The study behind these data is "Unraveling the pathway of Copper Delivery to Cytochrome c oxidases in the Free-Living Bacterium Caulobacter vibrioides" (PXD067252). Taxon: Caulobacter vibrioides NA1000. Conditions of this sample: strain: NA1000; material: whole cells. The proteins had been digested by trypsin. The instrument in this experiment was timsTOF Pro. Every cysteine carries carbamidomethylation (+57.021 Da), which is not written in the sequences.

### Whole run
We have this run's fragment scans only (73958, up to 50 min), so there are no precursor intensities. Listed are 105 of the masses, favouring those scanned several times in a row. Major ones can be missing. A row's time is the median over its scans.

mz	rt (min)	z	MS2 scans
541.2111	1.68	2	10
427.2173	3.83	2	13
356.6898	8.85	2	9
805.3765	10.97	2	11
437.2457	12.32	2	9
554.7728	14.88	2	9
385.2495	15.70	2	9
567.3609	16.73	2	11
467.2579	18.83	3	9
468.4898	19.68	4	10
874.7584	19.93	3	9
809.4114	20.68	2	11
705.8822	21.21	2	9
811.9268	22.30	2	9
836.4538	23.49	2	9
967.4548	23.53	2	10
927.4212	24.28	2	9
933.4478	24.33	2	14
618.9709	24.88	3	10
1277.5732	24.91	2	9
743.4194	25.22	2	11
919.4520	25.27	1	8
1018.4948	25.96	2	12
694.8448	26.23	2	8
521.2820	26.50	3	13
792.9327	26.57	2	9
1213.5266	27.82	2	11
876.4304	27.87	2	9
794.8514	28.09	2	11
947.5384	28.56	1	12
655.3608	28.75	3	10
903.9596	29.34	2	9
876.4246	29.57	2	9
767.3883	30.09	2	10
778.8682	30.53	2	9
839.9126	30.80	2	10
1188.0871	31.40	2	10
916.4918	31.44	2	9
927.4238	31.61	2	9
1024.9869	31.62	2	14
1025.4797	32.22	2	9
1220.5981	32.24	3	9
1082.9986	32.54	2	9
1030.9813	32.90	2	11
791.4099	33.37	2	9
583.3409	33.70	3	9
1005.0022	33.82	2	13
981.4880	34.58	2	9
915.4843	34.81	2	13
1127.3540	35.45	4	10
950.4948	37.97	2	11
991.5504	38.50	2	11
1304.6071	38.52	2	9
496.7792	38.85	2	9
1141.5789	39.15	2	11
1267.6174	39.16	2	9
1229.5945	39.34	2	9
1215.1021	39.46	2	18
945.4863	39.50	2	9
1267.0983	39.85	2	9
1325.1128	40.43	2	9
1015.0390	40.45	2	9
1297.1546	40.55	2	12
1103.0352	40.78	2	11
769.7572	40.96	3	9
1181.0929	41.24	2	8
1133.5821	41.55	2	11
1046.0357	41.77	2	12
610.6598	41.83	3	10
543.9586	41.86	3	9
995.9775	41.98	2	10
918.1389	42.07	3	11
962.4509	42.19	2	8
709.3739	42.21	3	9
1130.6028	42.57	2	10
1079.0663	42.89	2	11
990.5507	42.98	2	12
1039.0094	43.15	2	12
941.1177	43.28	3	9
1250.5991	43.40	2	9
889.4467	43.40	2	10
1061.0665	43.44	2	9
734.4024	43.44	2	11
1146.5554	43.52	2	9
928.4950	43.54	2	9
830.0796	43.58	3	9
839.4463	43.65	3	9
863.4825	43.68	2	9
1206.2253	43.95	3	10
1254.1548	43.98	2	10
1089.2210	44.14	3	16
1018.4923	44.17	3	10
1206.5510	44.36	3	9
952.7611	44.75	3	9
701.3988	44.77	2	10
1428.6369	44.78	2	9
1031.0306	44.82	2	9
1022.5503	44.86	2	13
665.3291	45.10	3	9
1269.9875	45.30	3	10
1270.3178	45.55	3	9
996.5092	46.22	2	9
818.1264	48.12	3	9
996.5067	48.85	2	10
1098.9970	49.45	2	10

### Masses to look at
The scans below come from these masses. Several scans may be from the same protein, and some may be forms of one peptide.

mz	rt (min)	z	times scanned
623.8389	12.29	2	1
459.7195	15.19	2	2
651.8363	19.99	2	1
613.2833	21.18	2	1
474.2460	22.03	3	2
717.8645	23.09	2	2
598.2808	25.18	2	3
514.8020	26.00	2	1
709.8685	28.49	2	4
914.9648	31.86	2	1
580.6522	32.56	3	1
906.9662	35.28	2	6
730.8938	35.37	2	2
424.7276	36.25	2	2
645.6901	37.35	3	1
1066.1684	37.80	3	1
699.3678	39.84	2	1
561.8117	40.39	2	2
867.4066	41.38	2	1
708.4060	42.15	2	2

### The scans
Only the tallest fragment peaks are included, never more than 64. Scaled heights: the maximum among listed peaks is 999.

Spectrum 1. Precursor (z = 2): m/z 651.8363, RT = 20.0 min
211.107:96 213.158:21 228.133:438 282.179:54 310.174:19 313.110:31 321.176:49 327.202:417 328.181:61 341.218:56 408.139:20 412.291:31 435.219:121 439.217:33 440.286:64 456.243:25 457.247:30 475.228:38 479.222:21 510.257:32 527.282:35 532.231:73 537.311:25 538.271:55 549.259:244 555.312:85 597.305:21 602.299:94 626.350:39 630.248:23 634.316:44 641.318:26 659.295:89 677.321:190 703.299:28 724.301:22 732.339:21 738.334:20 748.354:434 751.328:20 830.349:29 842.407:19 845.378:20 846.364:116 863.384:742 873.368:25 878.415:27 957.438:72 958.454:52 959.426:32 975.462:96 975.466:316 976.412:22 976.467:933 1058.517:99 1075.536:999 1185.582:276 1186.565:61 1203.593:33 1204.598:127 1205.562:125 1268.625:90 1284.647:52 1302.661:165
Sequence: VQVLDAQNNSSK
Estimated probability: 99%
Peak assignments:
211.107 96 b2-NH3
213.158 21 VL internal
228.133 438 b2
282.179 54 n/a
310.174 19 b3-NH3
313.110 31 n/a
321.176 49 y3
327.202 417 b3
328.181 61 n/a
341.218 56 QVL internal
408.139 20 n/a
412.291 31 a4
435.219 121 y4
439.217 33 n/a
440.286 64 b4
456.243 25 QVLD internal
457.247 30 n/a
475.228 38 n/a
479.222 21 n/a
510.257 32 n/a
527.282 35 n/a
532.231 73 y5-NH3
537.311 25 n/a
538.271 55 y10 2+
549.259 244 y5
555.312 85 b5
597.305 21 n/a
602.299 94 y11 2+
626.350 39 b6
630.248 23 n/a
634.316 44 n/a
641.318 26 n/a
659.295 89 n/a
677.321 190 y6
703.299 28 n/a
724.301 22 n/a
732.339 21 n/a
738.334 20 n/a
748.354 434 y7
751.328 20 n/a
830.349 29 n/a
842.407 19 n/a
845.378 20 y8-H2O
846.364 116 y8-NH3
863.384 742 y8
873.368 25 n/a
878.415 27 n/a
957.438 72 n/a
958.454 52 y9-H2O
959.426 32 n/a
975.462 96 n/a
975.466 316 n/a
976.412 22 n/a
976.467 933 y9
1058.517 99 y10-NH3
1075.536 999 y10
1185.582 276 y11-H2O
1186.565 61 y11-NH3
1203.593 33 y11
1204.598 127 n/a
1205.562 125 n/a
1268.625 90 n/a
1284.647 52 n/a
1302.661 165 precursor

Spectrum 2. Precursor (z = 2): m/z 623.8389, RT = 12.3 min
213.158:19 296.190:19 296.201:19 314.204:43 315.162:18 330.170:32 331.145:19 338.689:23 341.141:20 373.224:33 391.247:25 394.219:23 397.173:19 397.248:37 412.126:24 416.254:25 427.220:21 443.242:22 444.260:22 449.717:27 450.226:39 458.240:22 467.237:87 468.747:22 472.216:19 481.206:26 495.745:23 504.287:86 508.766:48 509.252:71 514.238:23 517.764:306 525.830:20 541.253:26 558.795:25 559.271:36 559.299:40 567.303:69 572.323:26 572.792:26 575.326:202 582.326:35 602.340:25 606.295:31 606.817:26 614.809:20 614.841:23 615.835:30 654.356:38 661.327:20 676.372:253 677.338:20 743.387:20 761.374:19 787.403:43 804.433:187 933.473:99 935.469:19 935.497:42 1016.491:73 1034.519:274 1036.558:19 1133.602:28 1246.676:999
Sequence: IVTEQTANSKR
Estimated probability: 99%
Peak assignments:
213.158 19 b2
296.190 19 n/a
296.201 19 b3-H2O
314.204 43 b3
315.162 18 n/a
330.170 32 n/a
331.145 19 n/a
338.689 23 y6 2+
341.141 20 n/a
373.224 33 y3-NH3
391.247 25 n/a
394.219 23 n/a
397.173 19 n/a
397.248 37 n/a
412.126 24 n/a
416.254 25 n/a
427.220 21 n/a
443.242 22 b4
444.260 22 n/a
449.717 27 n/a
450.226 39 n/a
458.240 22 y8-H2O 2+
467.237 87 y8 2+
468.747 22 n/a
472.216 19 n/a
481.206 26 n/a
495.745 23 n/a
504.287 86 y4
508.766 48 y9-H2O 2+
509.252 71 y9-NH3 2+
514.238 23 n/a
517.764 306 y9 2+
525.830 20 n/a
541.253 26 n/a
558.795 25 y10-NH3 2+
559.271 36 n/a
559.299 40 n/a
567.303 69 y10 2+
572.323 26 n/a
572.792 26 n/a
575.326 202 y5
582.326 35 n/a
602.340 25 n/a
606.295 31 n/a
606.817 26 n/a
614.809 20 n/a
614.841 23 precursor-H2O 2+
615.835 30 n/a
654.356 38 b6-H2O
661.327 20 n/a
676.372 253 y6
677.338 20 n/a
743.387 20 b7
761.374 19 n/a
787.403 43 y7-NH3
804.433 187 y7
933.473 99 y8
935.469 19 n/a
935.497 42 n/a
1016.491 73 n/a
1034.519 274 y9
1036.558 19 n/a
1133.602 28 y10
1246.676 999 precursor

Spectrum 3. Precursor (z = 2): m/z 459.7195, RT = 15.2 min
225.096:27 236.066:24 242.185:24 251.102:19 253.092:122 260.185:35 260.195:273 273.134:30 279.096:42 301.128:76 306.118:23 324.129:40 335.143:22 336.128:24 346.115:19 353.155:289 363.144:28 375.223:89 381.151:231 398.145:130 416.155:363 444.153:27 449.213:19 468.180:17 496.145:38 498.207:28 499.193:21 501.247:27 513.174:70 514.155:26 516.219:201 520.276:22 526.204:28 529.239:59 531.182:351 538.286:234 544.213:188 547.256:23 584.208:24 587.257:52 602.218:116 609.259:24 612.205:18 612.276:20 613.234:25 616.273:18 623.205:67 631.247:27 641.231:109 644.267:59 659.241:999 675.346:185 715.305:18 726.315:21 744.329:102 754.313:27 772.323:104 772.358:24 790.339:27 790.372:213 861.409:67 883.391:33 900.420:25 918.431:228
Sequence: GADHYDLK
Estimated probability: 99%
Peak assignments:
225.096 27 DH-CO internal
236.066 24 n/a
242.185 24 y2-H2O
251.102 19 YD-CO internal
253.092 122 DH internal
260.185 35 n/a
260.195 273 y2
273.134 30 HY-CO internal
279.096 42 YD internal
301.128 76 HY internal
306.118 23 n/a
324.129 40 ADH internal
335.143 22 n/a
336.128 24 n/a
346.115 19 n/a
353.155 289 a4
363.144 28 b4-H2O
375.223 89 y3
381.151 231 b4
398.145 130 n/a
416.155 363 DHY internal
444.153 27 n/a
449.213 19 n/a
468.180 17 n/a
496.145 38 n/a
498.207 28 n/a
499.193 21 n/a
501.247 27 n/a
513.174 70 n/a
514.155 26 n/a
516.219 201 a5
520.276 22 y4-H2O
526.204 28 b5-H2O
529.239 59 HYDL internal
531.182 351 DHYD internal
538.286 234 y4
544.213 188 b5
547.256 23 n/a
584.208 24 n/a
587.257 52 n/a
602.218 116 n/a
609.259 24 n/a
612.205 18 n/a
612.276 20 n/a
613.234 25 n/a
616.273 18 n/a
623.205 67 n/a
631.247 27 a6
641.231 109 b6-H2O
644.267 59 n/a
659.241 999 b6
675.346 185 y5
715.305 18 n/a
726.315 21 n/a
744.329 102 a7
754.313 27 b7-H2O
772.323 104 b7
772.358 24 y6-H2O
790.339 27 n/a
790.372 213 y6
861.409 67 y7
883.391 33 n/a
900.420 25 n/a
918.431 228 precursor

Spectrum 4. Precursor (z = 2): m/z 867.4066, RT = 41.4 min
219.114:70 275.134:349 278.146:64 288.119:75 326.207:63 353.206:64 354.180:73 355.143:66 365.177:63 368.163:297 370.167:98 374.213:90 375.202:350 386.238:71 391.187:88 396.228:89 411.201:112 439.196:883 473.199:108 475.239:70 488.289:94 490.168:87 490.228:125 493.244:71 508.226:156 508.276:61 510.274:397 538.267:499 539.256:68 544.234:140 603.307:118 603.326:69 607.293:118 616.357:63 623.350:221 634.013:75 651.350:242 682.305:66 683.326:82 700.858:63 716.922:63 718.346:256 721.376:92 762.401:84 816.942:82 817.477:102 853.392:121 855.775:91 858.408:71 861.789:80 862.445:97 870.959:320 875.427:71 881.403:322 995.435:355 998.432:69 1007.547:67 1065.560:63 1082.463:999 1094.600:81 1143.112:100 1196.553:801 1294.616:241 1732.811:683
Sequence: YGFAVLSDYDLDQ[+0.9840]AR
Estimated probability: 95%
Peak assignments:
219.114 70 n/a
275.134 349 n/a
278.146 64 n/a
288.119 75 n/a
326.207 63 n/a
353.206 64 n/a
354.180 73 n/a
355.143 66 n/a
365.177 63 n/a
368.163 297 b3
370.167 98 n/a
374.213 90 n/a
375.202 350 y3
386.238 71 n/a
391.187 88 n/a
396.228 89 n/a
411.201 112 a4
439.196 883 b4
473.199 108 y4-NH3
475.239 70 n/a
488.289 94 n/a
490.168 87 n/a
490.228 125 y4
493.244 71 n/a
508.226 156 n/a
508.276 61 n/a
510.274 397 a5
538.267 499 b5
539.256 68 n/a
544.234 140 n/a
603.307 118 y5
603.326 69 n/a
607.293 118 n/a
616.357 63 n/a
623.350 221 n/a
634.013 75 n/a
651.350 242 b6
682.305 66 n/a
683.326 82 n/a
700.858 63 n/a
716.922 63 n/a
718.346 256 y6
721.376 92 n/a
762.401 84 n/a
816.942 82 n/a
817.477 102 n/a
853.392 121 b8
855.775 91 n/a
858.408 71 precursor-H2O 2+
861.789 80 n/a
862.445 97 n/a
870.959 320 n/a
875.427 71 n/a
881.403 322 y7
995.435 355 n/a
998.432 69 n/a
1007.547 67 n/a
1065.560 63 n/a
1082.463 999 n/a
1094.600 81 n/a
1143.112 100 n/a
1196.553 801 y10
1294.616 241 n/a
1732.811 683 n/a

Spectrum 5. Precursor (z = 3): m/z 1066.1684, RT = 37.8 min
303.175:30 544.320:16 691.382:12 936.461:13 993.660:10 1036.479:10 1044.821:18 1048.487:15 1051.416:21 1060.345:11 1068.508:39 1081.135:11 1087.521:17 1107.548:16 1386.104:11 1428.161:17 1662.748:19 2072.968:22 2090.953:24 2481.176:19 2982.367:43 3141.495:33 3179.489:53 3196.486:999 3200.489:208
Sequence: TLQNCVTAENPDRYPESITADEFLQQR isolated at M+1
Estimated probability: 30%
Other candidates: TLQN[+0.9840]CVTAENPDRYPESITADEFLQQR, probability 10%; TLQNCVTAEN[+0.9840]PDRYPESITADEFLQQR, probability 5%; TLQ[+0.9840]NCVTAENPDRYPESITADEFLQQR, probability 5%
Peak assignments, assuming the first:
303.175 30 y2
544.320 16 y4
691.382 12 y5
936.461 13 n/a
993.660 10 n/a
1036.479 10 b18-NH3 2+
1044.821 18 n/a
1048.487 15 n/a
1051.416 21 n/a
1060.345 11 n/a
1068.508 39 n/a
1081.135 11 n/a
1087.521 17 n/a
1107.548 16 y9
1386.104 11 n/a
1428.161 17 n/a
1662.748 19 b14
2072.968 22 n/a
2090.953 24 n/a
2481.176 19 n/a
2982.367 43 n/a
3141.495 33 n/a
3179.489 53 n/a
3196.486 999 n/a
3200.489 208 n/a

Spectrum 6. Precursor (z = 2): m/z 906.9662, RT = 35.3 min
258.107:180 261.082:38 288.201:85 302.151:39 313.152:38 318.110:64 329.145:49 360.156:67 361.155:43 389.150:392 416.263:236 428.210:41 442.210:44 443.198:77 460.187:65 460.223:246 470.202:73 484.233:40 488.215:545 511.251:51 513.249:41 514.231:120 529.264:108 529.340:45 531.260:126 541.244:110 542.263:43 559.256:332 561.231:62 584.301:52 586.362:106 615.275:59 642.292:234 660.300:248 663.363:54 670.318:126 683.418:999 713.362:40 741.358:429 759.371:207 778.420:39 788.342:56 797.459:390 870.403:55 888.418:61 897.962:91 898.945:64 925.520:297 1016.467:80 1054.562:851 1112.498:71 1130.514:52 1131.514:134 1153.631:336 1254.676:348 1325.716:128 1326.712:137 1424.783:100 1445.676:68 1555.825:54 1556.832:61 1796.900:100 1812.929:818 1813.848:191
Sequence: AGEMVATVEQNPGLQIR
Estimated probability: 99%
Peak assignments:
258.107 180 b3
261.082 38 n/a
288.201 85 y2
302.151 39 MVA internal
313.152 38 n/a
318.110 64 GEM internal
329.145 49 n/a
360.156 67 EMV internal
361.155 43 a4
389.150 392 b4
416.263 236 y3
428.210 41 n/a
442.210 44 n/a
443.198 77 n/a
460.187 65 n/a
460.223 246 a5
470.202 73 b5-H2O
484.233 40 n/a
488.215 545 b5
511.251 51 n/a
513.249 41 n/a
514.231 120 n/a
529.264 108 n/a
529.340 45 y4
531.260 126 a6
541.244 110 b6-H2O
542.263 43 n/a
559.256 332 b6
561.231 62 n/a
584.301 52 n/a
586.362 106 y5
615.275 59 n/a
642.292 234 b7-H2O
660.300 248 b7
663.363 54 y12 2+
670.318 126 n/a
683.418 999 y6
713.362 40 n/a
741.358 429 b8-H2O
759.371 207 b8
778.420 39 y14 2+
788.342 56 n/a
797.459 390 y7
870.403 55 b9-H2O
888.418 61 b9
897.962 91 precursor-H2O 2+
898.945 64 n/a
925.520 297 y8
1016.467 80 b10
1054.562 851 y9
1112.498 71 b11-H2O
1130.514 52 b11
1131.514 134 n/a
1153.631 336 y10
1254.676 348 y11
1325.716 128 y12
1326.712 137 y12 M+1
1424.783 100 y13
1445.676 68 n/a
1555.825 54 y14
1556.832 61 y14 M+1
1796.900 100 n/a
1812.929 818 precursor
1813.848 191 n/a

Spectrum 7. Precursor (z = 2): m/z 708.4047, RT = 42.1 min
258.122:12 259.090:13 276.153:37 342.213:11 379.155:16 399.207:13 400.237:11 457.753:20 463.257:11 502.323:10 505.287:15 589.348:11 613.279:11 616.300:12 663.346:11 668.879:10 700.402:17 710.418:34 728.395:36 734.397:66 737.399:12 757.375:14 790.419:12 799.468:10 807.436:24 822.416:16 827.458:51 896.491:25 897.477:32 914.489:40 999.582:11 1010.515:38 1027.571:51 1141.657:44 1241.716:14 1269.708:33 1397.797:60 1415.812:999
Sequence: SLREEIVSLLEK
Estimated probability: 99%
Peak assignments:
258.122 12 n/a
259.090 13 n/a
276.153 37 y2
342.213 11 n/a
379.155 16 n/a
399.207 13 n/a
400.237 11 n/a
457.753 20 b8 2+
463.257 11 n/a
502.323 10 y4
505.287 15 b9-H2O 2+
589.348 11 y5
613.279 11 n/a
616.300 12 n/a
663.346 11 n/a
668.879 10 n/a
700.402 17 n/a
710.418 34 n/a
728.395 36 b6
734.397 66 n/a
737.399 12 n/a
757.375 14 n/a
790.419 12 n/a
799.468 10 a7
807.436 24 n/a
822.416 16 n/a
827.458 51 b7
896.491 25 b8-H2O
897.477 32 b8-NH3
914.489 40 b8
999.582 11 a9
1010.515 38 n/a
1027.571 51 b9
1141.657 44 n/a
1241.716 14 n/a
1269.708 33 b11
1397.797 60 n/a
1415.812 999 precursor

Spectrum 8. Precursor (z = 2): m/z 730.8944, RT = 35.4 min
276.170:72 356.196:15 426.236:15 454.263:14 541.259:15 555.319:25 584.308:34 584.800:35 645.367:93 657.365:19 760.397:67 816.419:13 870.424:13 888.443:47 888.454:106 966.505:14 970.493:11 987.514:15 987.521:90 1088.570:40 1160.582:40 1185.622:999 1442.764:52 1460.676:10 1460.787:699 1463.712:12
Sequence: FKPTVQDGNSVLR
Estimated probability: 99%
Peak assignments:
276.170 72 b2
356.196 15 b3-NH3
426.236 15 PTVQ internal
454.263 14 n/a
541.259 15 PTVQD internal
555.319 25 n/a
584.308 34 y11-H2O 2+
584.800 35 y11-NH3 2+
645.367 93 y6
657.365 19 y12 2+
760.397 67 y7
816.419 13 b7
870.424 13 n/a
888.443 47 n/a
888.454 106 y8
966.505 14 n/a
970.493 11 y9-NH3
987.514 15 n/a
987.521 90 y9
1088.570 40 y10
1160.582 40 n/a
1185.622 999 y11
1442.764 52 n/a
1460.676 10 n/a
1460.787 699 precursor
1463.712 12 n/a

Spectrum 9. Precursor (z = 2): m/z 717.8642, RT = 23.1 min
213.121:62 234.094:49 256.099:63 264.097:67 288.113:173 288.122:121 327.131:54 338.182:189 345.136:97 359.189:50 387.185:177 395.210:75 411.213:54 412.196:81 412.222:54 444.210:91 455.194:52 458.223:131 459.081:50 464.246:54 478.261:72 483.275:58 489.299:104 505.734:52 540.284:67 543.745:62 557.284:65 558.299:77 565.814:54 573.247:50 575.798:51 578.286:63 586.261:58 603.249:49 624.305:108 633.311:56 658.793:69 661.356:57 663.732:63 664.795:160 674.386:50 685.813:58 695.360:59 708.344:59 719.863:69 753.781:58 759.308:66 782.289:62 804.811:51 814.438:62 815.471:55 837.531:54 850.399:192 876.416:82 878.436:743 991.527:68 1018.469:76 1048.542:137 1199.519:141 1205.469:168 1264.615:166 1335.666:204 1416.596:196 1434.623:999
Sequence: VADTGIGM[+15.9949]NAATVAK
Estimated probability: 99%
Peak assignments:
213.121 62 n/a
234.094 49 n/a
256.099 63 n/a
264.097 67 n/a
288.113 173 n/a
288.122 121 n/a
327.131 54 n/a
338.182 189 n/a
345.136 97 ADTG internal
359.189 50 a4
387.185 177 b4
395.210 75 n/a
411.213 54 y8 2+
412.196 81 n/a
412.222 54 n/a
444.210 91 b5
455.194 52 n/a
458.223 131 n/a
459.081 50 n/a
464.246 54 n/a
478.261 72 n/a
483.275 58 n/a
489.299 104 y5
505.734 52 n/a
540.284 67 n/a
543.745 62 n/a
557.284 65 b6
558.299 77 n/a
565.814 54 n/a
573.247 50 n/a
575.798 51 n/a
578.286 63 n/a
586.261 58 n/a
603.249 49 n/a
624.305 108 y13-NH3 2+
633.311 56 n/a
658.793 69 n/a
661.356 57 n/a
663.732 63 n/a
664.795 160 n/a
674.386 50 y7
685.813 58 n/a
695.360 59 n/a
708.344 59 n/a
719.863 69 n/a
753.781 58 n/a
759.308 66 n/a
782.289 62 n/a
804.811 51 n/a
814.438 62 y9-CH4SO
815.471 55 n/a
837.531 54 n/a
850.399 192 n/a
876.416 82 n/a
878.436 743 y9
991.527 68 y10
1018.469 76 n/a
1048.542 137 y11
1199.519 141 n/a
1205.469 168 n/a
1264.615 166 y13
1335.666 204 y14
1416.596 196 n/a
1434.623 999 n/a

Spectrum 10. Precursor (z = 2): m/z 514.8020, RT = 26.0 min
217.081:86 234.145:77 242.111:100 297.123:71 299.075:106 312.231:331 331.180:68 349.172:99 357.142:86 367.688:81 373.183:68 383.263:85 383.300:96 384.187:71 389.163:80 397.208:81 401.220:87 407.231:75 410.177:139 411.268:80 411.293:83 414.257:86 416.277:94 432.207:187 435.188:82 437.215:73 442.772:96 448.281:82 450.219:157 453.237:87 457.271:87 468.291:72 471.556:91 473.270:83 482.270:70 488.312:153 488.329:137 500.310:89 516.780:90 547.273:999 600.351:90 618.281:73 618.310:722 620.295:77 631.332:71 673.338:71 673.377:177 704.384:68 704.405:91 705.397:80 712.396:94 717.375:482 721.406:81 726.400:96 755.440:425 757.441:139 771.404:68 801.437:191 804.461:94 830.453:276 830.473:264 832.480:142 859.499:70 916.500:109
Sequence: VVIVAPTDSK
Estimated probability: 99%
Peak assignments:
217.081 86 n/a
234.145 77 y2
242.111 100 n/a
297.123 71 n/a
299.075 106 n/a
312.231 331 b3
331.180 68 n/a
349.172 99 y3
357.142 86 n/a
367.688 81 n/a
373.183 68 n/a
383.263 85 VIVA internal
383.300 96 a4
384.187 71 n/a
389.163 80 n/a
397.208 81 n/a
401.220 87 n/a
407.231 75 n/a
410.177 139 n/a
411.268 80 n/a
411.293 83 b4
414.257 86 n/a
416.277 94 n/a
432.207 187 y4-H2O
435.188 82 n/a
437.215 73 n/a
442.772 96 n/a
448.281 82 n/a
450.219 157 y4
453.237 87 n/a
457.271 87 n/a
468.291 72 n/a
471.556 91 n/a
473.270 83 n/a
482.270 70 n/a
488.312 153 n/a
488.329 137 n/a
500.310 89 n/a
516.780 90 n/a
547.273 999 y5
600.351 90 n/a
618.281 73 n/a
618.310 722 y6
620.295 77 n/a
631.332 71 n/a
673.338 71 n/a
673.377 177 n/a
704.384 68 n/a
704.405 91 n/a
705.397 80 n/a
712.396 94 n/a
717.375 482 y7
721.406 81 n/a
726.400 96 n/a
755.440 425 n/a
757.441 139 n/a
771.404 68 n/a
801.437 191 n/a
804.461 94 n/a
830.453 276 y8
830.473 264 n/a
832.480 142 n/a
859.499 70 n/a
916.500 109 n/a

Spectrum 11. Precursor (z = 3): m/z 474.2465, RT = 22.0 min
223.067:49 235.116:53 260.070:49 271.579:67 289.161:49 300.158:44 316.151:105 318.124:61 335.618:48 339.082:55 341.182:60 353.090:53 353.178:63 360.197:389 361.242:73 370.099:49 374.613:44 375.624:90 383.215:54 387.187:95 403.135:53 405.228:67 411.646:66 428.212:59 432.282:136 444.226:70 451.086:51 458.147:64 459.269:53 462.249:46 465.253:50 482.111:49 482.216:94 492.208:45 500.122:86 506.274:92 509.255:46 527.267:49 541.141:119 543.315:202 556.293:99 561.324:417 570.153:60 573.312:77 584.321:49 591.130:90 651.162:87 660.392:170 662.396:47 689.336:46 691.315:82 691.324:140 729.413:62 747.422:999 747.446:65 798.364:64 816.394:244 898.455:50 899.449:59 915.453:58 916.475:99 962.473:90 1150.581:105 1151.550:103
Sequence: TAVPHVGADNVAGGR
Estimated probability: 90%
Peak assignments:
223.067 49 n/a
235.116 53 n/a
260.070 49 n/a
271.579 67 n/a
289.161 49 y3
300.158 44 n/a
316.151 105 n/a
318.124 61 n/a
335.618 48 n/a
339.082 55 n/a
341.182 60 n/a
353.090 53 n/a
353.178 63 n/a
360.197 389 y4
361.242 73 n/a
370.099 49 n/a
374.613 44 n/a
375.624 90 n/a
383.215 54 n/a
387.187 95 n/a
403.135 53 n/a
405.228 67 n/a
411.646 66 n/a
428.212 59 n/a
432.282 136 n/a
444.226 70 n/a
451.086 51 n/a
458.147 64 n/a
459.269 53 y5
462.249 46 n/a
465.253 50 n/a
482.111 49 n/a
482.216 94 n/a
492.208 45 n/a
500.122 86 n/a
506.274 92 b5
509.255 46 n/a
527.267 49 n/a
541.141 119 n/a
543.315 202 n/a
556.293 99 y6-NH3
561.324 417 n/a
570.153 60 n/a
573.312 77 y6
584.321 49 n/a
591.130 90 n/a
651.162 87 n/a
660.392 170 n/a
662.396 47 n/a
689.336 46 n/a
691.315 82 n/a
691.324 140 n/a
729.413 62 n/a
747.422 999 n/a
747.446 65 n/a
798.364 64 n/a
816.394 244 y9
898.455 50 y10-NH3
899.449 59 n/a
915.453 58 y10
916.475 99 n/a
962.473 90 b10
1150.581 105 n/a
1151.550 103 n/a
Apparently also in the isolation window: AESVEALTK, charge 2, m/z 474.25; its peaks: y3 361.242, b4 387.187, y4 432.282, y5 561.324, y6 660.392, y7 747.422

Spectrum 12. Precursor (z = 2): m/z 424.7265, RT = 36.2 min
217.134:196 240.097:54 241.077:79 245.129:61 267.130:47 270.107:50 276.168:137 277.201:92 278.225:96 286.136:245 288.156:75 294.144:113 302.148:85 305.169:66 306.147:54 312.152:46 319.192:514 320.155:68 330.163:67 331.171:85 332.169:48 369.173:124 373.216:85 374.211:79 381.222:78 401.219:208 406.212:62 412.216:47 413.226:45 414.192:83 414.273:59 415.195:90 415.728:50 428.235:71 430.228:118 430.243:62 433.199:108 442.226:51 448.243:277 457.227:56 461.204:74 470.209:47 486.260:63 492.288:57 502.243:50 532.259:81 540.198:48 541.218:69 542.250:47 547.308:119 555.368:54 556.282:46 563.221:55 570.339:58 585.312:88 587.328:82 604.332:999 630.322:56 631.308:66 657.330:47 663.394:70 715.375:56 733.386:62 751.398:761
Sequence: PFGVETAK
Estimated probability: 99%
Peak assignments:
217.134 196 a2
240.097 54 n/a
241.077 79 n/a
245.129 61 b2
267.130 47 n/a
270.107 50 n/a
276.168 137 n/a
277.201 92 n/a
278.225 96 n/a
286.136 245 n/a
288.156 75 n/a
294.144 113 n/a
302.148 85 b3
305.169 66 n/a
306.147 54 n/a
312.152 46 VET-H2O internal
319.192 514 y3
320.155 68 n/a
330.163 67 VET internal
331.171 85 n/a
332.169 48 n/a
369.173 124 n/a
373.216 85 n/a
374.211 79 n/a
381.222 78 n/a
401.219 208 b4
406.212 62 n/a
412.216 47 n/a
413.226 45 n/a
414.192 83 n/a
414.273 59 n/a
415.195 90 n/a
415.728 50 precursor-H2O 2+
428.235 71 n/a
430.228 118 y4-H2O
430.243 62 n/a
433.199 108 n/a
442.226 51 n/a
448.243 277 y4
457.227 56 n/a
461.204 74 n/a
470.209 47 n/a
486.260 63 n/a
492.288 57 n/a
502.243 50 n/a
532.259 81 n/a
540.198 48 n/a
541.218 69 n/a
542.250 47 n/a
547.308 119 y5
555.368 54 n/a
556.282 46 n/a
563.221 55 n/a
570.339 58 n/a
585.312 88 n/a
587.328 82 n/a
604.332 999 y6
630.322 56 n/a
631.308 66 b6
657.330 47 n/a
663.394 70 n/a
715.375 56 n/a
733.386 62 y7-H2O
751.398 761 y7

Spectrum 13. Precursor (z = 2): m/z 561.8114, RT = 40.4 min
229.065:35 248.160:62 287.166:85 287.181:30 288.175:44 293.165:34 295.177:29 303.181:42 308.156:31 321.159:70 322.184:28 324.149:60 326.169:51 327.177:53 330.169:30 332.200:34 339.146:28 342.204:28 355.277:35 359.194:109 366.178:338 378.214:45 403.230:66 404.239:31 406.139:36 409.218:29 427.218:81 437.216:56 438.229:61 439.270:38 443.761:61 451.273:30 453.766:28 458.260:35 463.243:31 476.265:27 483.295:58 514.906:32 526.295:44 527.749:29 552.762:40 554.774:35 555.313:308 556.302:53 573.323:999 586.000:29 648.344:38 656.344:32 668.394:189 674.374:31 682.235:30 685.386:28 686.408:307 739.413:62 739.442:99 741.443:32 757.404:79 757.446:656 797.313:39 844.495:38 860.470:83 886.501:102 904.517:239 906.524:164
Sequence: AFFALPVETK
Estimated probability: 99%
Peak assignments:
229.065 35 n/a
248.160 62 y2
287.166 85 y5 2+
287.181 30 n/a
288.175 44 n/a
293.165 34 n/a
295.177 29 n/a
303.181 42 n/a
308.156 31 n/a
321.159 70 n/a
322.184 28 n/a
324.149 60 n/a
326.169 51 PVE internal
327.177 53 n/a
330.169 30 n/a
332.200 34 FAL internal
339.146 28 n/a
342.204 28 n/a
355.277 35 n/a
359.194 109 y3-H2O
366.178 338 b3
378.214 45 n/a
403.230 66 n/a
404.239 31 n/a
406.139 36 n/a
409.218 29 n/a
427.218 81 PVET internal
437.216 56 b4
438.229 61 n/a
439.270 38 n/a
443.761 61 n/a
451.273 30 n/a
453.766 28 n/a
458.260 35 y4-H2O
463.243 31 n/a
476.265 27 n/a
483.295 58 n/a
514.906 32 n/a
526.295 44 y9 2+
527.749 29 n/a
552.762 40 n/a
554.774 35 n/a
555.313 308 y5-H2O
556.302 53 y5-NH3
573.323 999 y5
586.000 29 n/a
648.344 38 n/a
656.344 32 n/a
668.394 189 y6-H2O
674.374 31 n/a
682.235 30 n/a
685.386 28 n/a
686.408 307 y6
739.413 62 n/a
739.442 99 y7-H2O
741.443 32 n/a
757.404 79 n/a
757.446 656 y7
797.313 39 n/a
844.495 38 n/a
860.470 83 n/a
886.501 102 y8-H2O
904.517 239 y8
906.524 164 n/a

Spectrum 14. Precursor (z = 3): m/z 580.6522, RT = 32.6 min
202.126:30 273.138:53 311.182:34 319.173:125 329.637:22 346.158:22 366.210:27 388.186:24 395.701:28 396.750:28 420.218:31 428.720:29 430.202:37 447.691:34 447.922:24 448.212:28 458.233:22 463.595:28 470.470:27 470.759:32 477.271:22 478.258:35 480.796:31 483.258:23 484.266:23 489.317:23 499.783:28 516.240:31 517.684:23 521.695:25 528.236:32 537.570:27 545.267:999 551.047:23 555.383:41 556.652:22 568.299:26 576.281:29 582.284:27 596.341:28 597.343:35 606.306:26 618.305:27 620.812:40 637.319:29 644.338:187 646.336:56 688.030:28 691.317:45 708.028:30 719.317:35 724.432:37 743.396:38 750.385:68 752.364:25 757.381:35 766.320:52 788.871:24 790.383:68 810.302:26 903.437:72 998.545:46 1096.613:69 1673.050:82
Sequence: LKPGQTVLCVVPESGR
Estimated probability: 90%
Peak assignments:
202.126 30 n/a
273.138 53 y5 2+
311.182 34 n/a
319.173 125 y3
329.637 22 n/a
346.158 22 n/a
366.210 27 n/a
388.186 24 n/a
395.701 28 n/a
396.750 28 n/a
420.218 31 n/a
428.720 29 n/a
430.202 37 y4-H2O
447.691 34 n/a
447.922 24 n/a
448.212 28 y4
458.233 22 n/a
463.595 28 n/a
470.470 27 n/a
470.759 32 n/a
477.271 22 n/a
478.258 35 n/a
480.796 31 n/a
483.258 23 PGQTV internal
484.266 23 n/a
489.317 23 n/a
499.783 28 n/a
516.240 31 n/a
517.684 23 n/a
521.695 25 n/a
528.236 32 y5-NH3
537.570 27 n/a
545.267 999 y5
551.047 23 n/a
555.383 41 n/a
556.652 22 n/a
568.299 26 n/a
576.281 29 n/a
582.284 27 n/a
596.341 28 PGQTVL internal
597.343 35 n/a
606.306 26 n/a
618.305 27 n/a
620.812 40 n/a
637.319 29 n/a
644.338 187 y6
646.336 56 n/a
688.030 28 n/a
691.317 45 n/a
708.028 30 n/a
719.317 35 n/a
724.432 37 b7
743.396 38 y7
750.385 68 n/a
752.364 25 n/a
757.381 35 n/a
766.320 52 n/a
788.871 24 n/a
790.383 68 n/a
810.302 26 n/a
903.437 72 y8
998.545 46 n/a
1096.613 69 b10
1673.050 82 n/a

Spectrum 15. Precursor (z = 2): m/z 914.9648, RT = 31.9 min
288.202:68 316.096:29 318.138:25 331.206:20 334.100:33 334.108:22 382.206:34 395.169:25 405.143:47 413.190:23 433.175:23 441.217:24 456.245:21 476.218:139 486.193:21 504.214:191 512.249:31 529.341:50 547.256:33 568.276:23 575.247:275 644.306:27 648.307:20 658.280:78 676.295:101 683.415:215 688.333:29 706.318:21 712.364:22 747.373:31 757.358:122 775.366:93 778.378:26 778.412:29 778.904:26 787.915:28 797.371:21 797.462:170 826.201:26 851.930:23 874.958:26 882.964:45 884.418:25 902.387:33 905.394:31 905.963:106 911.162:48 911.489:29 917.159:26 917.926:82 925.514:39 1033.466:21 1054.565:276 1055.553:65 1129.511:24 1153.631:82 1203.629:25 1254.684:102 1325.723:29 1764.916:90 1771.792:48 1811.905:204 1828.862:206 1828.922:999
Compared with scan 6, this peptide measures about 16.00 Da heavier. Shared peaks include that scan's y4, y6, y7, y8, y9, y10, y11 and y12. Shifted by that mass: that scan's b4 to 405.143, b5 to 504.214, b6 to 575.247, b7 to 676.295, b8 to 775.366.
Sequence: AGEM[+15.9949]VATVEQNPGLQIR
Estimated probability: 99%
Peak assignments:
288.202 68 y2
316.096 29 GEM[+15.9949]-H2O internal
318.138 25 n/a
331.206 20 n/a
334.100 33 n/a
334.108 22 GEM[+15.9949] internal
382.206 34 NPGL internal
395.169 25 n/a
405.143 47 b4
413.190 23 n/a
433.175 23 GEM[+15.9949]V internal
441.217 24 n/a
456.245 21 n/a
476.218 139 a5
486.193 21 b5-H2O
504.214 191 b5
512.249 31 n/a
529.341 50 y4
547.256 33 a6
568.276 23 n/a
575.247 275 b6
644.306 27 n/a
648.307 20 n/a
658.280 78 b7-H2O
676.295 101 b7
683.415 215 y6
688.333 29 n/a
706.318 21 n/a
712.364 22 n/a
747.373 31 a8
757.358 122 b8-H2O
775.366 93 b8
778.378 26 n/a
778.412 29 n/a
778.904 26 n/a
787.915 28 n/a
797.371 21 n/a
797.462 170 y7
826.201 26 n/a
851.930 23 n/a
874.958 26 n/a
882.964 45 precursor-CH4SO 2+
884.418 25 n/a
902.387 33 n/a
905.394 31 n/a
905.963 106 precursor-H2O 2+
911.162 48 n/a
911.489 29 n/a
917.159 26 n/a
917.926 82 n/a
925.514 39 y8
1033.466 21 n/a
1054.565 276 y9
1055.553 65 n/a
1129.511 24 n/a
1153.631 82 y10
1203.629 25 n/a
1254.684 102 y11
1325.723 29 y12
1764.916 90 n/a
1771.792 48 n/a
1811.905 204 n/a
1828.862 206 n/a
1828.922 999 precursor

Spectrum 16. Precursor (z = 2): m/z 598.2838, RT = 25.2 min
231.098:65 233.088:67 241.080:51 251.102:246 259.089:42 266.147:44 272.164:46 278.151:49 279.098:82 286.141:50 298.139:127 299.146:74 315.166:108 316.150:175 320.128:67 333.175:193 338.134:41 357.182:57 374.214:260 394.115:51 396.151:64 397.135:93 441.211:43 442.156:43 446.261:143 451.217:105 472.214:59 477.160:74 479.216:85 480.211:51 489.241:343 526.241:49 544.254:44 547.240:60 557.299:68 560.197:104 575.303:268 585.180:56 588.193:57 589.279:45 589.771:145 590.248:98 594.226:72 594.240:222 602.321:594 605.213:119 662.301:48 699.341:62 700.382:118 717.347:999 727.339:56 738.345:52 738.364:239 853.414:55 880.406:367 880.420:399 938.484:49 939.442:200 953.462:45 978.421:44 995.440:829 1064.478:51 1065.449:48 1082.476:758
Sequence: LSDYDLDQAR
Estimated probability: 99%
Peak assignments:
231.098 65 n/a
233.088 67 n/a
241.080 51 n/a
251.102 246 DY-CO internal
259.089 42 n/a
266.147 44 n/a
272.164 46 n/a
278.151 49 n/a
279.098 82 DY internal
286.141 50 n/a
298.139 127 b3-H2O
299.146 74 n/a
315.166 108 n/a
316.150 175 b3
320.128 67 n/a
333.175 193 n/a
338.134 41 n/a
357.182 57 y3-NH3
374.214 260 y3
394.115 51 n/a
396.151 64 n/a
397.135 93 n/a
441.211 43 n/a
442.156 43 n/a
446.261 143 n/a
451.217 105 a4
472.214 59 y4-NH3
477.160 74 n/a
479.216 85 b4
480.211 51 n/a
489.241 343 y4
526.241 49 n/a
544.254 44 n/a
547.240 60 n/a
557.299 68 n/a
560.197 104 n/a
575.303 268 n/a
585.180 56 n/a
588.193 57 n/a
589.279 45 precursor-H2O 2+
589.771 145 precursor-NH3 2+
590.248 98 n/a
594.226 72 n/a
594.240 222 b5
602.321 594 y5
605.213 119 n/a
662.301 48 n/a
699.341 62 y6-H2O
700.382 118 n/a
717.347 999 y6
727.339 56 n/a
738.345 52 n/a
738.364 239 n/a
853.414 55 n/a
880.406 367 n/a
880.420 399 y7
938.484 49 n/a
939.442 200 n/a
953.462 45 n/a
978.421 44 y8-NH3
995.440 829 y8
1064.478 51 n/a
1065.449 48 y9-NH3
1082.476 758 y9

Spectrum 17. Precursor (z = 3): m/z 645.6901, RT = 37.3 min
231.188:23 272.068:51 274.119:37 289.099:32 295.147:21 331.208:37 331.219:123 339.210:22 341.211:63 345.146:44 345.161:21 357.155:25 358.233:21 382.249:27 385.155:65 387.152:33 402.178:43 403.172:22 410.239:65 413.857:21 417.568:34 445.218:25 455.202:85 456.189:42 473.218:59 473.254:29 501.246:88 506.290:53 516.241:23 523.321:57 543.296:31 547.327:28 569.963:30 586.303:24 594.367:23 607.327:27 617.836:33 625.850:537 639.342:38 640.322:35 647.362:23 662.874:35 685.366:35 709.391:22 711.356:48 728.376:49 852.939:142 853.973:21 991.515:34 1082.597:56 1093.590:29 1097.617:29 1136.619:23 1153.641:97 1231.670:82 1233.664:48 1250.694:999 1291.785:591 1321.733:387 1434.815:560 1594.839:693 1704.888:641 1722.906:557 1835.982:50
Sequence: VIQCLAPAAGLLANPDRR
Estimated probability: 99%
Peak assignments:
231.188 23 n/a
272.068 51 n/a
274.119 37 CL internal
289.099 32 n/a
295.147 21 n/a
331.208 37 n/a
331.219 123 y2
339.210 22 n/a
341.211 63 n/a
345.146 44 n/a
345.161 21 n/a
357.155 25 n/a
358.233 21 n/a
382.249 27 n/a
385.155 65 n/a
387.152 33 n/a
402.178 43 IQC internal
403.172 22 n/a
410.239 65 PAAGL internal
413.857 21 n/a
417.568 34 n/a
445.218 25 n/a
455.202 85 n/a
456.189 42 n/a
473.218 59 QCLA internal
473.254 29 a4
501.246 88 b4
506.290 53 y9 2+
516.241 23 n/a
523.321 57 PAAGLL internal
543.296 31 y4
547.327 28 n/a
569.963 30 n/a
586.303 24 n/a
594.367 23 n/a
607.327 27 n/a
617.836 33 n/a
625.850 537 y12 2+
639.342 38 n/a
640.322 35 y5-NH3
647.362 23 n/a
662.874 35 n/a
685.366 35 b6
709.391 22 y14-NH3 2+
711.356 48 y6-NH3
728.376 49 y6
852.939 142 y16-H2O 2+
853.973 21 n/a
991.515 34 n/a
1082.597 56 y10
1093.590 29 n/a
1097.617 29 n/a
1136.619 23 y11-NH3
1153.641 97 y11
1231.670 82 n/a
1233.664 48 y12-NH3
1250.694 999 y12
1291.785 591 n/a
1321.733 387 y13
1434.815 560 y14
1594.839 693 y15
1704.888 641 y16-H2O
1722.906 557 y16
1835.982 50 y17

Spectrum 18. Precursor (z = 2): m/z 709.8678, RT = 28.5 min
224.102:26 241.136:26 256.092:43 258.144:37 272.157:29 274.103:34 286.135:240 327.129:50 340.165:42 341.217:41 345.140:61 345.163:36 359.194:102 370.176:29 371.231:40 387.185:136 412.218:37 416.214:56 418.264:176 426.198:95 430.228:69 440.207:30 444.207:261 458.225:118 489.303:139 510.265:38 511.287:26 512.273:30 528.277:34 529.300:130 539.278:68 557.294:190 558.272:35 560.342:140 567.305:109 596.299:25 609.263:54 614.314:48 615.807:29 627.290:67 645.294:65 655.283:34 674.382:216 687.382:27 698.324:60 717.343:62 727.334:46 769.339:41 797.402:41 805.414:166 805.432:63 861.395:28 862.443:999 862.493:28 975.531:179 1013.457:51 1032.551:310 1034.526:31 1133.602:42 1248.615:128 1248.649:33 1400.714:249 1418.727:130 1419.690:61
Against scan 9, the neutral mass is about 15.99 Da lighter. The peaks in common include that scan's b4, b5, b6, y5 and y7. Shifted by that mass: that scan's y9 to 862.443, y10 to 975.531, y11 to 1032.551, y13 to 1248.615.
Sequence: VADTGIGMNAATVAK
Estimated probability: 99%
Peak assignments:
224.102 26 n/a
241.136 26 n/a
256.092 43 DTG-H2O internal
258.144 37 a3
272.157 29 n/a
274.103 34 DTG internal
286.135 240 b3
327.129 50 n/a
340.165 42 n/a
341.217 41 n/a
345.140 61 ADTG internal
345.163 36 n/a
359.194 102 a4
370.176 29 n/a
371.231 40 n/a
387.185 136 b4
412.218 37 n/a
416.214 56 a5
418.264 176 y4
426.198 95 b5-H2O
430.228 69 n/a
440.207 30 n/a
444.207 261 b5
458.225 118 n/a
489.303 139 y5
510.265 38 n/a
511.287 26 n/a
512.273 30 n/a
528.277 34 n/a
529.300 130 a6
539.278 68 b6-H2O
557.294 190 b6
558.272 35 n/a
560.342 140 y6
567.305 109 y12 2+
596.299 25 b7-H2O
609.263 54 n/a
614.314 48 b7
615.807 29 y13-H2O 2+
627.290 67 n/a
645.294 65 n/a
655.283 34 n/a
674.382 216 y7
687.382 27 n/a
698.324 60 n/a
717.343 62 n/a
727.334 46 b8-H2O
769.339 41 n/a
797.402 41 n/a
805.414 166 n/a
805.432 63 y8
861.395 28 n/a
862.443 999 y9
862.493 28 n/a
975.531 179 y10
1013.457 51 n/a
1032.551 310 y11
1034.526 31 n/a
1133.602 42 y12
1248.615 128 y13
1248.649 33 n/a
1400.714 249 n/a
1418.727 130 precursor
1419.690 61 n/a

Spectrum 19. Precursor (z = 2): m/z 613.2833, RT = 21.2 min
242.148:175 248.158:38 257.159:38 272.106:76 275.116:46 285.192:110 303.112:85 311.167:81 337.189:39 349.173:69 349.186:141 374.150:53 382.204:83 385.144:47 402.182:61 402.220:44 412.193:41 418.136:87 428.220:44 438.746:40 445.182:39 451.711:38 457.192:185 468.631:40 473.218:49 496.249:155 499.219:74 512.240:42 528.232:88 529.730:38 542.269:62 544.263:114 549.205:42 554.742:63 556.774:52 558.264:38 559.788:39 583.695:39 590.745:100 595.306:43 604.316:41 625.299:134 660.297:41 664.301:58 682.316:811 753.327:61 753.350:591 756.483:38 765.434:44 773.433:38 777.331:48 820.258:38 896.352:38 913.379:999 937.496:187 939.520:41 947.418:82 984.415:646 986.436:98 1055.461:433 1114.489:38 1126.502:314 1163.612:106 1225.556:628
Sequence: VAAACAGEFSSR
Estimated probability: 99%
Peak assignments:
242.148 175 b3
248.158 38 n/a
257.159 38 n/a
272.106 76 n/a
275.116 46 n/a
285.192 110 n/a
303.112 85 AAC internal
311.167 81 n/a
337.189 39 n/a
349.173 69 n/a
349.186 141 y3
374.150 53 AAAC internal
382.204 83 n/a
385.144 47 n/a
402.182 61 n/a
402.220 44 n/a
412.193 41 n/a
418.136 87 CAGE internal
428.220 44 n/a
438.746 40 n/a
445.182 39 n/a
451.711 38 n/a
457.192 185 y8 2+
468.631 40 n/a
473.218 49 b5
496.249 155 y4
499.219 74 n/a
512.240 42 n/a
528.232 88 y10 2+
529.730 38 n/a
542.269 62 n/a
544.263 114 b6
549.205 42 n/a
554.742 63 y11-H2O 2+
556.774 52 n/a
558.264 38 n/a
559.788 39 n/a
583.695 39 n/a
590.745 100 n/a
595.306 43 n/a
604.316 41 n/a
625.299 134 y5
660.297 41 n/a
664.301 58 y6-H2O
682.316 811 y6
753.327 61 n/a
753.350 591 y7
756.483 38 n/a
765.434 44 n/a
773.433 38 n/a
777.331 48 n/a
820.258 38 n/a
896.352 38 y8-NH3
913.379 999 y8
937.496 187 n/a
939.520 41 n/a
947.418 82 n/a
984.415 646 y9
986.436 98 n/a
1055.461 433 y10
1114.489 38 n/a
1126.502 314 y11
1163.612 106 n/a
1225.556 628 precursor

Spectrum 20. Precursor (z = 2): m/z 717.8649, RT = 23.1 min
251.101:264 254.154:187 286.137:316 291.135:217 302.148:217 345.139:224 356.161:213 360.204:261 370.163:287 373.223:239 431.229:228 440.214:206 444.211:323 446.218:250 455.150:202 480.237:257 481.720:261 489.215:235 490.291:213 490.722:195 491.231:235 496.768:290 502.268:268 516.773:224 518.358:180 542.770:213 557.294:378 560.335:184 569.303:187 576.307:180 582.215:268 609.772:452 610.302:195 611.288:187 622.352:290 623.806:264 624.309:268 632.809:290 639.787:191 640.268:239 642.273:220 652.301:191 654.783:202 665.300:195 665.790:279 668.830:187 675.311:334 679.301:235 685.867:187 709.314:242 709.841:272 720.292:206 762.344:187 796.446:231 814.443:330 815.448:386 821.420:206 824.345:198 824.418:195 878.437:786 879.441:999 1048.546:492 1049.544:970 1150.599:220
Same precursor as scan 9 and at about the same time. Recurring here: that scan's b5, b6, y9 and y11.
Sequence: VADTGIGM[+15.9949]NAATVAK
Estimated probability: 99%
Peak assignments:
251.101 264 n/a
254.154 187 n/a
286.137 316 b3
291.135 217 n/a
302.148 217 n/a
345.139 224 n/a
356.161 213 n/a
360.204 261 n/a
370.163 287 n/a
373.223 239 n/a
431.229 228 n/a
440.214 206 n/a
444.211 323 b5
446.218 250 n/a
455.150 202 n/a
480.237 257 n/a
481.720 261 n/a
489.215 235 n/a
490.291 213 n/a
490.722 195 n/a
491.231 235 n/a
496.768 290 n/a
502.268 268 n/a
516.773 224 n/a
518.358 180 n/a
542.770 213 n/a
557.294 378 b6
560.335 184 y6
569.303 187 n/a
576.307 180 n/a
582.215 268 n/a
609.772 452 n/a
610.302 195 n/a
611.288 187 n/a
622.352 290 n/a
623.806 264 y13-H2O 2+
624.309 268 y13-NH3 2+
632.809 290 y13 2+
639.787 191 n/a
640.268 239 n/a
642.273 220 n/a
652.301 191 n/a
654.783 202 n/a
665.300 195 n/a
665.790 279 n/a
668.830 187 n/a
675.311 334 n/a
679.301 235 n/a
685.867 187 precursor-CH4SO 2+
709.314 242 n/a
709.841 272 n/a
720.292 206 n/a
762.344 187 n/a
796.446 231 n/a
814.443 330 y9-CH4SO
815.448 386 n/a
821.420 206 y8
824.345 198 n/a
824.418 195 n/a
878.437 786 y9
879.441 999 n/a
1048.546 492 y11
1049.544 970 n/a
1150.599 220 n/a

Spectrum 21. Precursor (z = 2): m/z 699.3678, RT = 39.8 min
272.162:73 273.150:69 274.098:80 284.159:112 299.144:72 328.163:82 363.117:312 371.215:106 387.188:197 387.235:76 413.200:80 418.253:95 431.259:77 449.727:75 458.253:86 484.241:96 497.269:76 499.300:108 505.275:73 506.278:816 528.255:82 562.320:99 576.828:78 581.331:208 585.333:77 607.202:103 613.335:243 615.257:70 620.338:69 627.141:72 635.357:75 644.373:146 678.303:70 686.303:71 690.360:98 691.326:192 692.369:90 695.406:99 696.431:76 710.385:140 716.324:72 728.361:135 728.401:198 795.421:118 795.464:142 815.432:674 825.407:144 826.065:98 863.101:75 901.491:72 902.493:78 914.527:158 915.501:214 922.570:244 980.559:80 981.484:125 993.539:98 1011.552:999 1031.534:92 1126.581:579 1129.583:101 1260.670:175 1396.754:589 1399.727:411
Sequence: SAIDPVSFSLYAK
Estimated probability: 99%
Peak assignments:
272.162 73 b3
273.150 69 n/a
274.098 80 n/a
284.159 112 PVS internal
299.144 72 n/a
328.163 82 n/a
363.117 312 n/a
371.215 106 n/a
387.188 197 b4
387.235 76 n/a
413.200 80 n/a
418.253 95 n/a
431.259 77 n/a
449.727 75 n/a
458.253 86 n/a
484.241 96 b5
497.269 76 y9-H2O 2+
499.300 108 n/a
505.275 73 n/a
506.278 816 y9 2+
528.255 82 n/a
562.320 99 n/a
576.828 78 n/a
581.331 208 y5
585.333 77 n/a
607.202 103 n/a
613.335 243 n/a
615.257 70 n/a
620.338 69 y11 2+
627.141 72 n/a
635.357 75 n/a
644.373 146 n/a
678.303 70 n/a
686.303 71 n/a
690.360 98 precursor-H2O 2+
691.326 192 n/a
692.369 90 n/a
695.406 99 n/a
696.431 76 n/a
710.385 140 y6-H2O
716.324 72 n/a
728.361 135 n/a
728.401 198 y6
795.421 118 n/a
795.464 142 n/a
815.432 674 y7
825.407 144 n/a
826.065 98 n/a
863.101 75 n/a
901.491 72 n/a
902.493 78 n/a
914.527 158 n/a
915.501 214 n/a
922.570 244 n/a
980.559 80 n/a
981.484 125 n/a
993.539 98 y9-H2O
1011.552 999 y9
1031.534 92 n/a
1126.581 579 y10
1129.583 101 n/a
1260.670 175 n/a
1396.754 589 n/a
1399.727 411 n/a

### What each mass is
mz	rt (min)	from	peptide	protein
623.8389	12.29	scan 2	IVTEQTANSKR	ibpA
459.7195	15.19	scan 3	GADHYDLK	2-oxoglutarate-dependent ethylene/succinate-forming enzyme (A0A0H3C4P2)
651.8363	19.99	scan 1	VQVLDAQNNSSK	ibpA
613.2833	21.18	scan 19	VAAACAGEFSSR	3-oxoacyl-(Acyl-carrier-protein) synthase III (A0A0H3C4X0)
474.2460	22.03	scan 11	TAVPHVGADNVAGGR	ibpA
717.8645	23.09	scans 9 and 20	VADTGIGM[+15.9949]NAATVAK	histidine kinase (A0A0H3CCG2)
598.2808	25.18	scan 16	LSDYDLDQAR	2-oxoglutarate-dependent ethylene/succinate-forming enzyme (A0A0H3C4P2)
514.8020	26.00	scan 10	VVIVAPTDSK	ibpA
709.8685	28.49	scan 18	VADTGIGMNAATVAK	histidine kinase (A0A0H3CCG2)
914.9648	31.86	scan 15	AGEM[+15.9949]VATVEQNPGLQIR	ibpA
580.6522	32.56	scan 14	LKPGQTVLCVVPESGR	3-oxoacyl-(Acyl-carrier-protein) synthase III (A0A0H3C4X0)
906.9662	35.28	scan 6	AGEMVATVEQNPGLQIR	ibpA
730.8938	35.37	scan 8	FKPTVQDGNSVLR	2-oxoglutarate-dependent ethylene/succinate-forming enzyme (A0A0H3C4P2)
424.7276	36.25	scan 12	PFGVETAK	2-oxoglutarate-dependent ethylene/succinate-forming enzyme (A0A0H3C4P2)
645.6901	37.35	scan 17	VIQCLAPAAGLLANPDRR	histidine kinase (A0A0H3CCG2)
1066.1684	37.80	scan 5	TLQNCVTAENPDRYPESITADEFLQQR isolated at M+1 (only a guess)	2-oxoglutarate-dependent ethylene/succinate-forming enzyme (A0A0H3C4P2), if the peptide is right
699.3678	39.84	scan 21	SAIDPVSFSLYAK	2-oxoglutarate-dependent ethylene/succinate-forming enzyme (A0A0H3C4P2)
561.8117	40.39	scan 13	AFFALPVETK	2-oxoglutarate-dependent ethylene/succinate-forming enzyme (A0A0H3C4P2)
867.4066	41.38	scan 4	YGFAVLSDYDLDQ[+0.9840]AR	2-oxoglutarate-dependent ethylene/succinate-forming enzyme (A0A0H3C4P2)
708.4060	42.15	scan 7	SLREEIVSLLEK	3-oxoacyl-(Acyl-carrier-protein) synthase III (A0A0H3C4X0)

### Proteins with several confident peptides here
- Scans 1, 2, 6, 10, 11 and 15: 5 peptides of Inositol ABC transporter, periplasmic inositol-binding protein IbpA (ibpA, A0A0H3C834). These scans cover residues 70-81, 96-105, 133-147, 195-205 and 269-285 of its 326 residues.
- Scans 3, 4, 8, 12, 13, 16 and 21: 7 peptides of 2-oxoglutarate-dependent ethylene/succinate-forming enzyme (CCNA_00200, A0A0H3C4P2). These scans cover residues 4-16, 32-46, 56-65, 80-95 and 159-171 of its 311 residues. Scan 5 may belong here too.
- Scans 7, 14 and 19: 3 peptides of 3-oxoacyl-(Acyl-carrier-protein) synthase III (CCNA_00908, A0A0H3C4X0). These scans cover residues 149-160, 303-314 and 352-367 of its 379 residues.
- Scans 9, 17, 18 and 20: 2 peptides of histidine kinase (CCNA_03171, A0A0H3CCG2). These scans cover residues 287-304 and 621-635 of its 850 residues.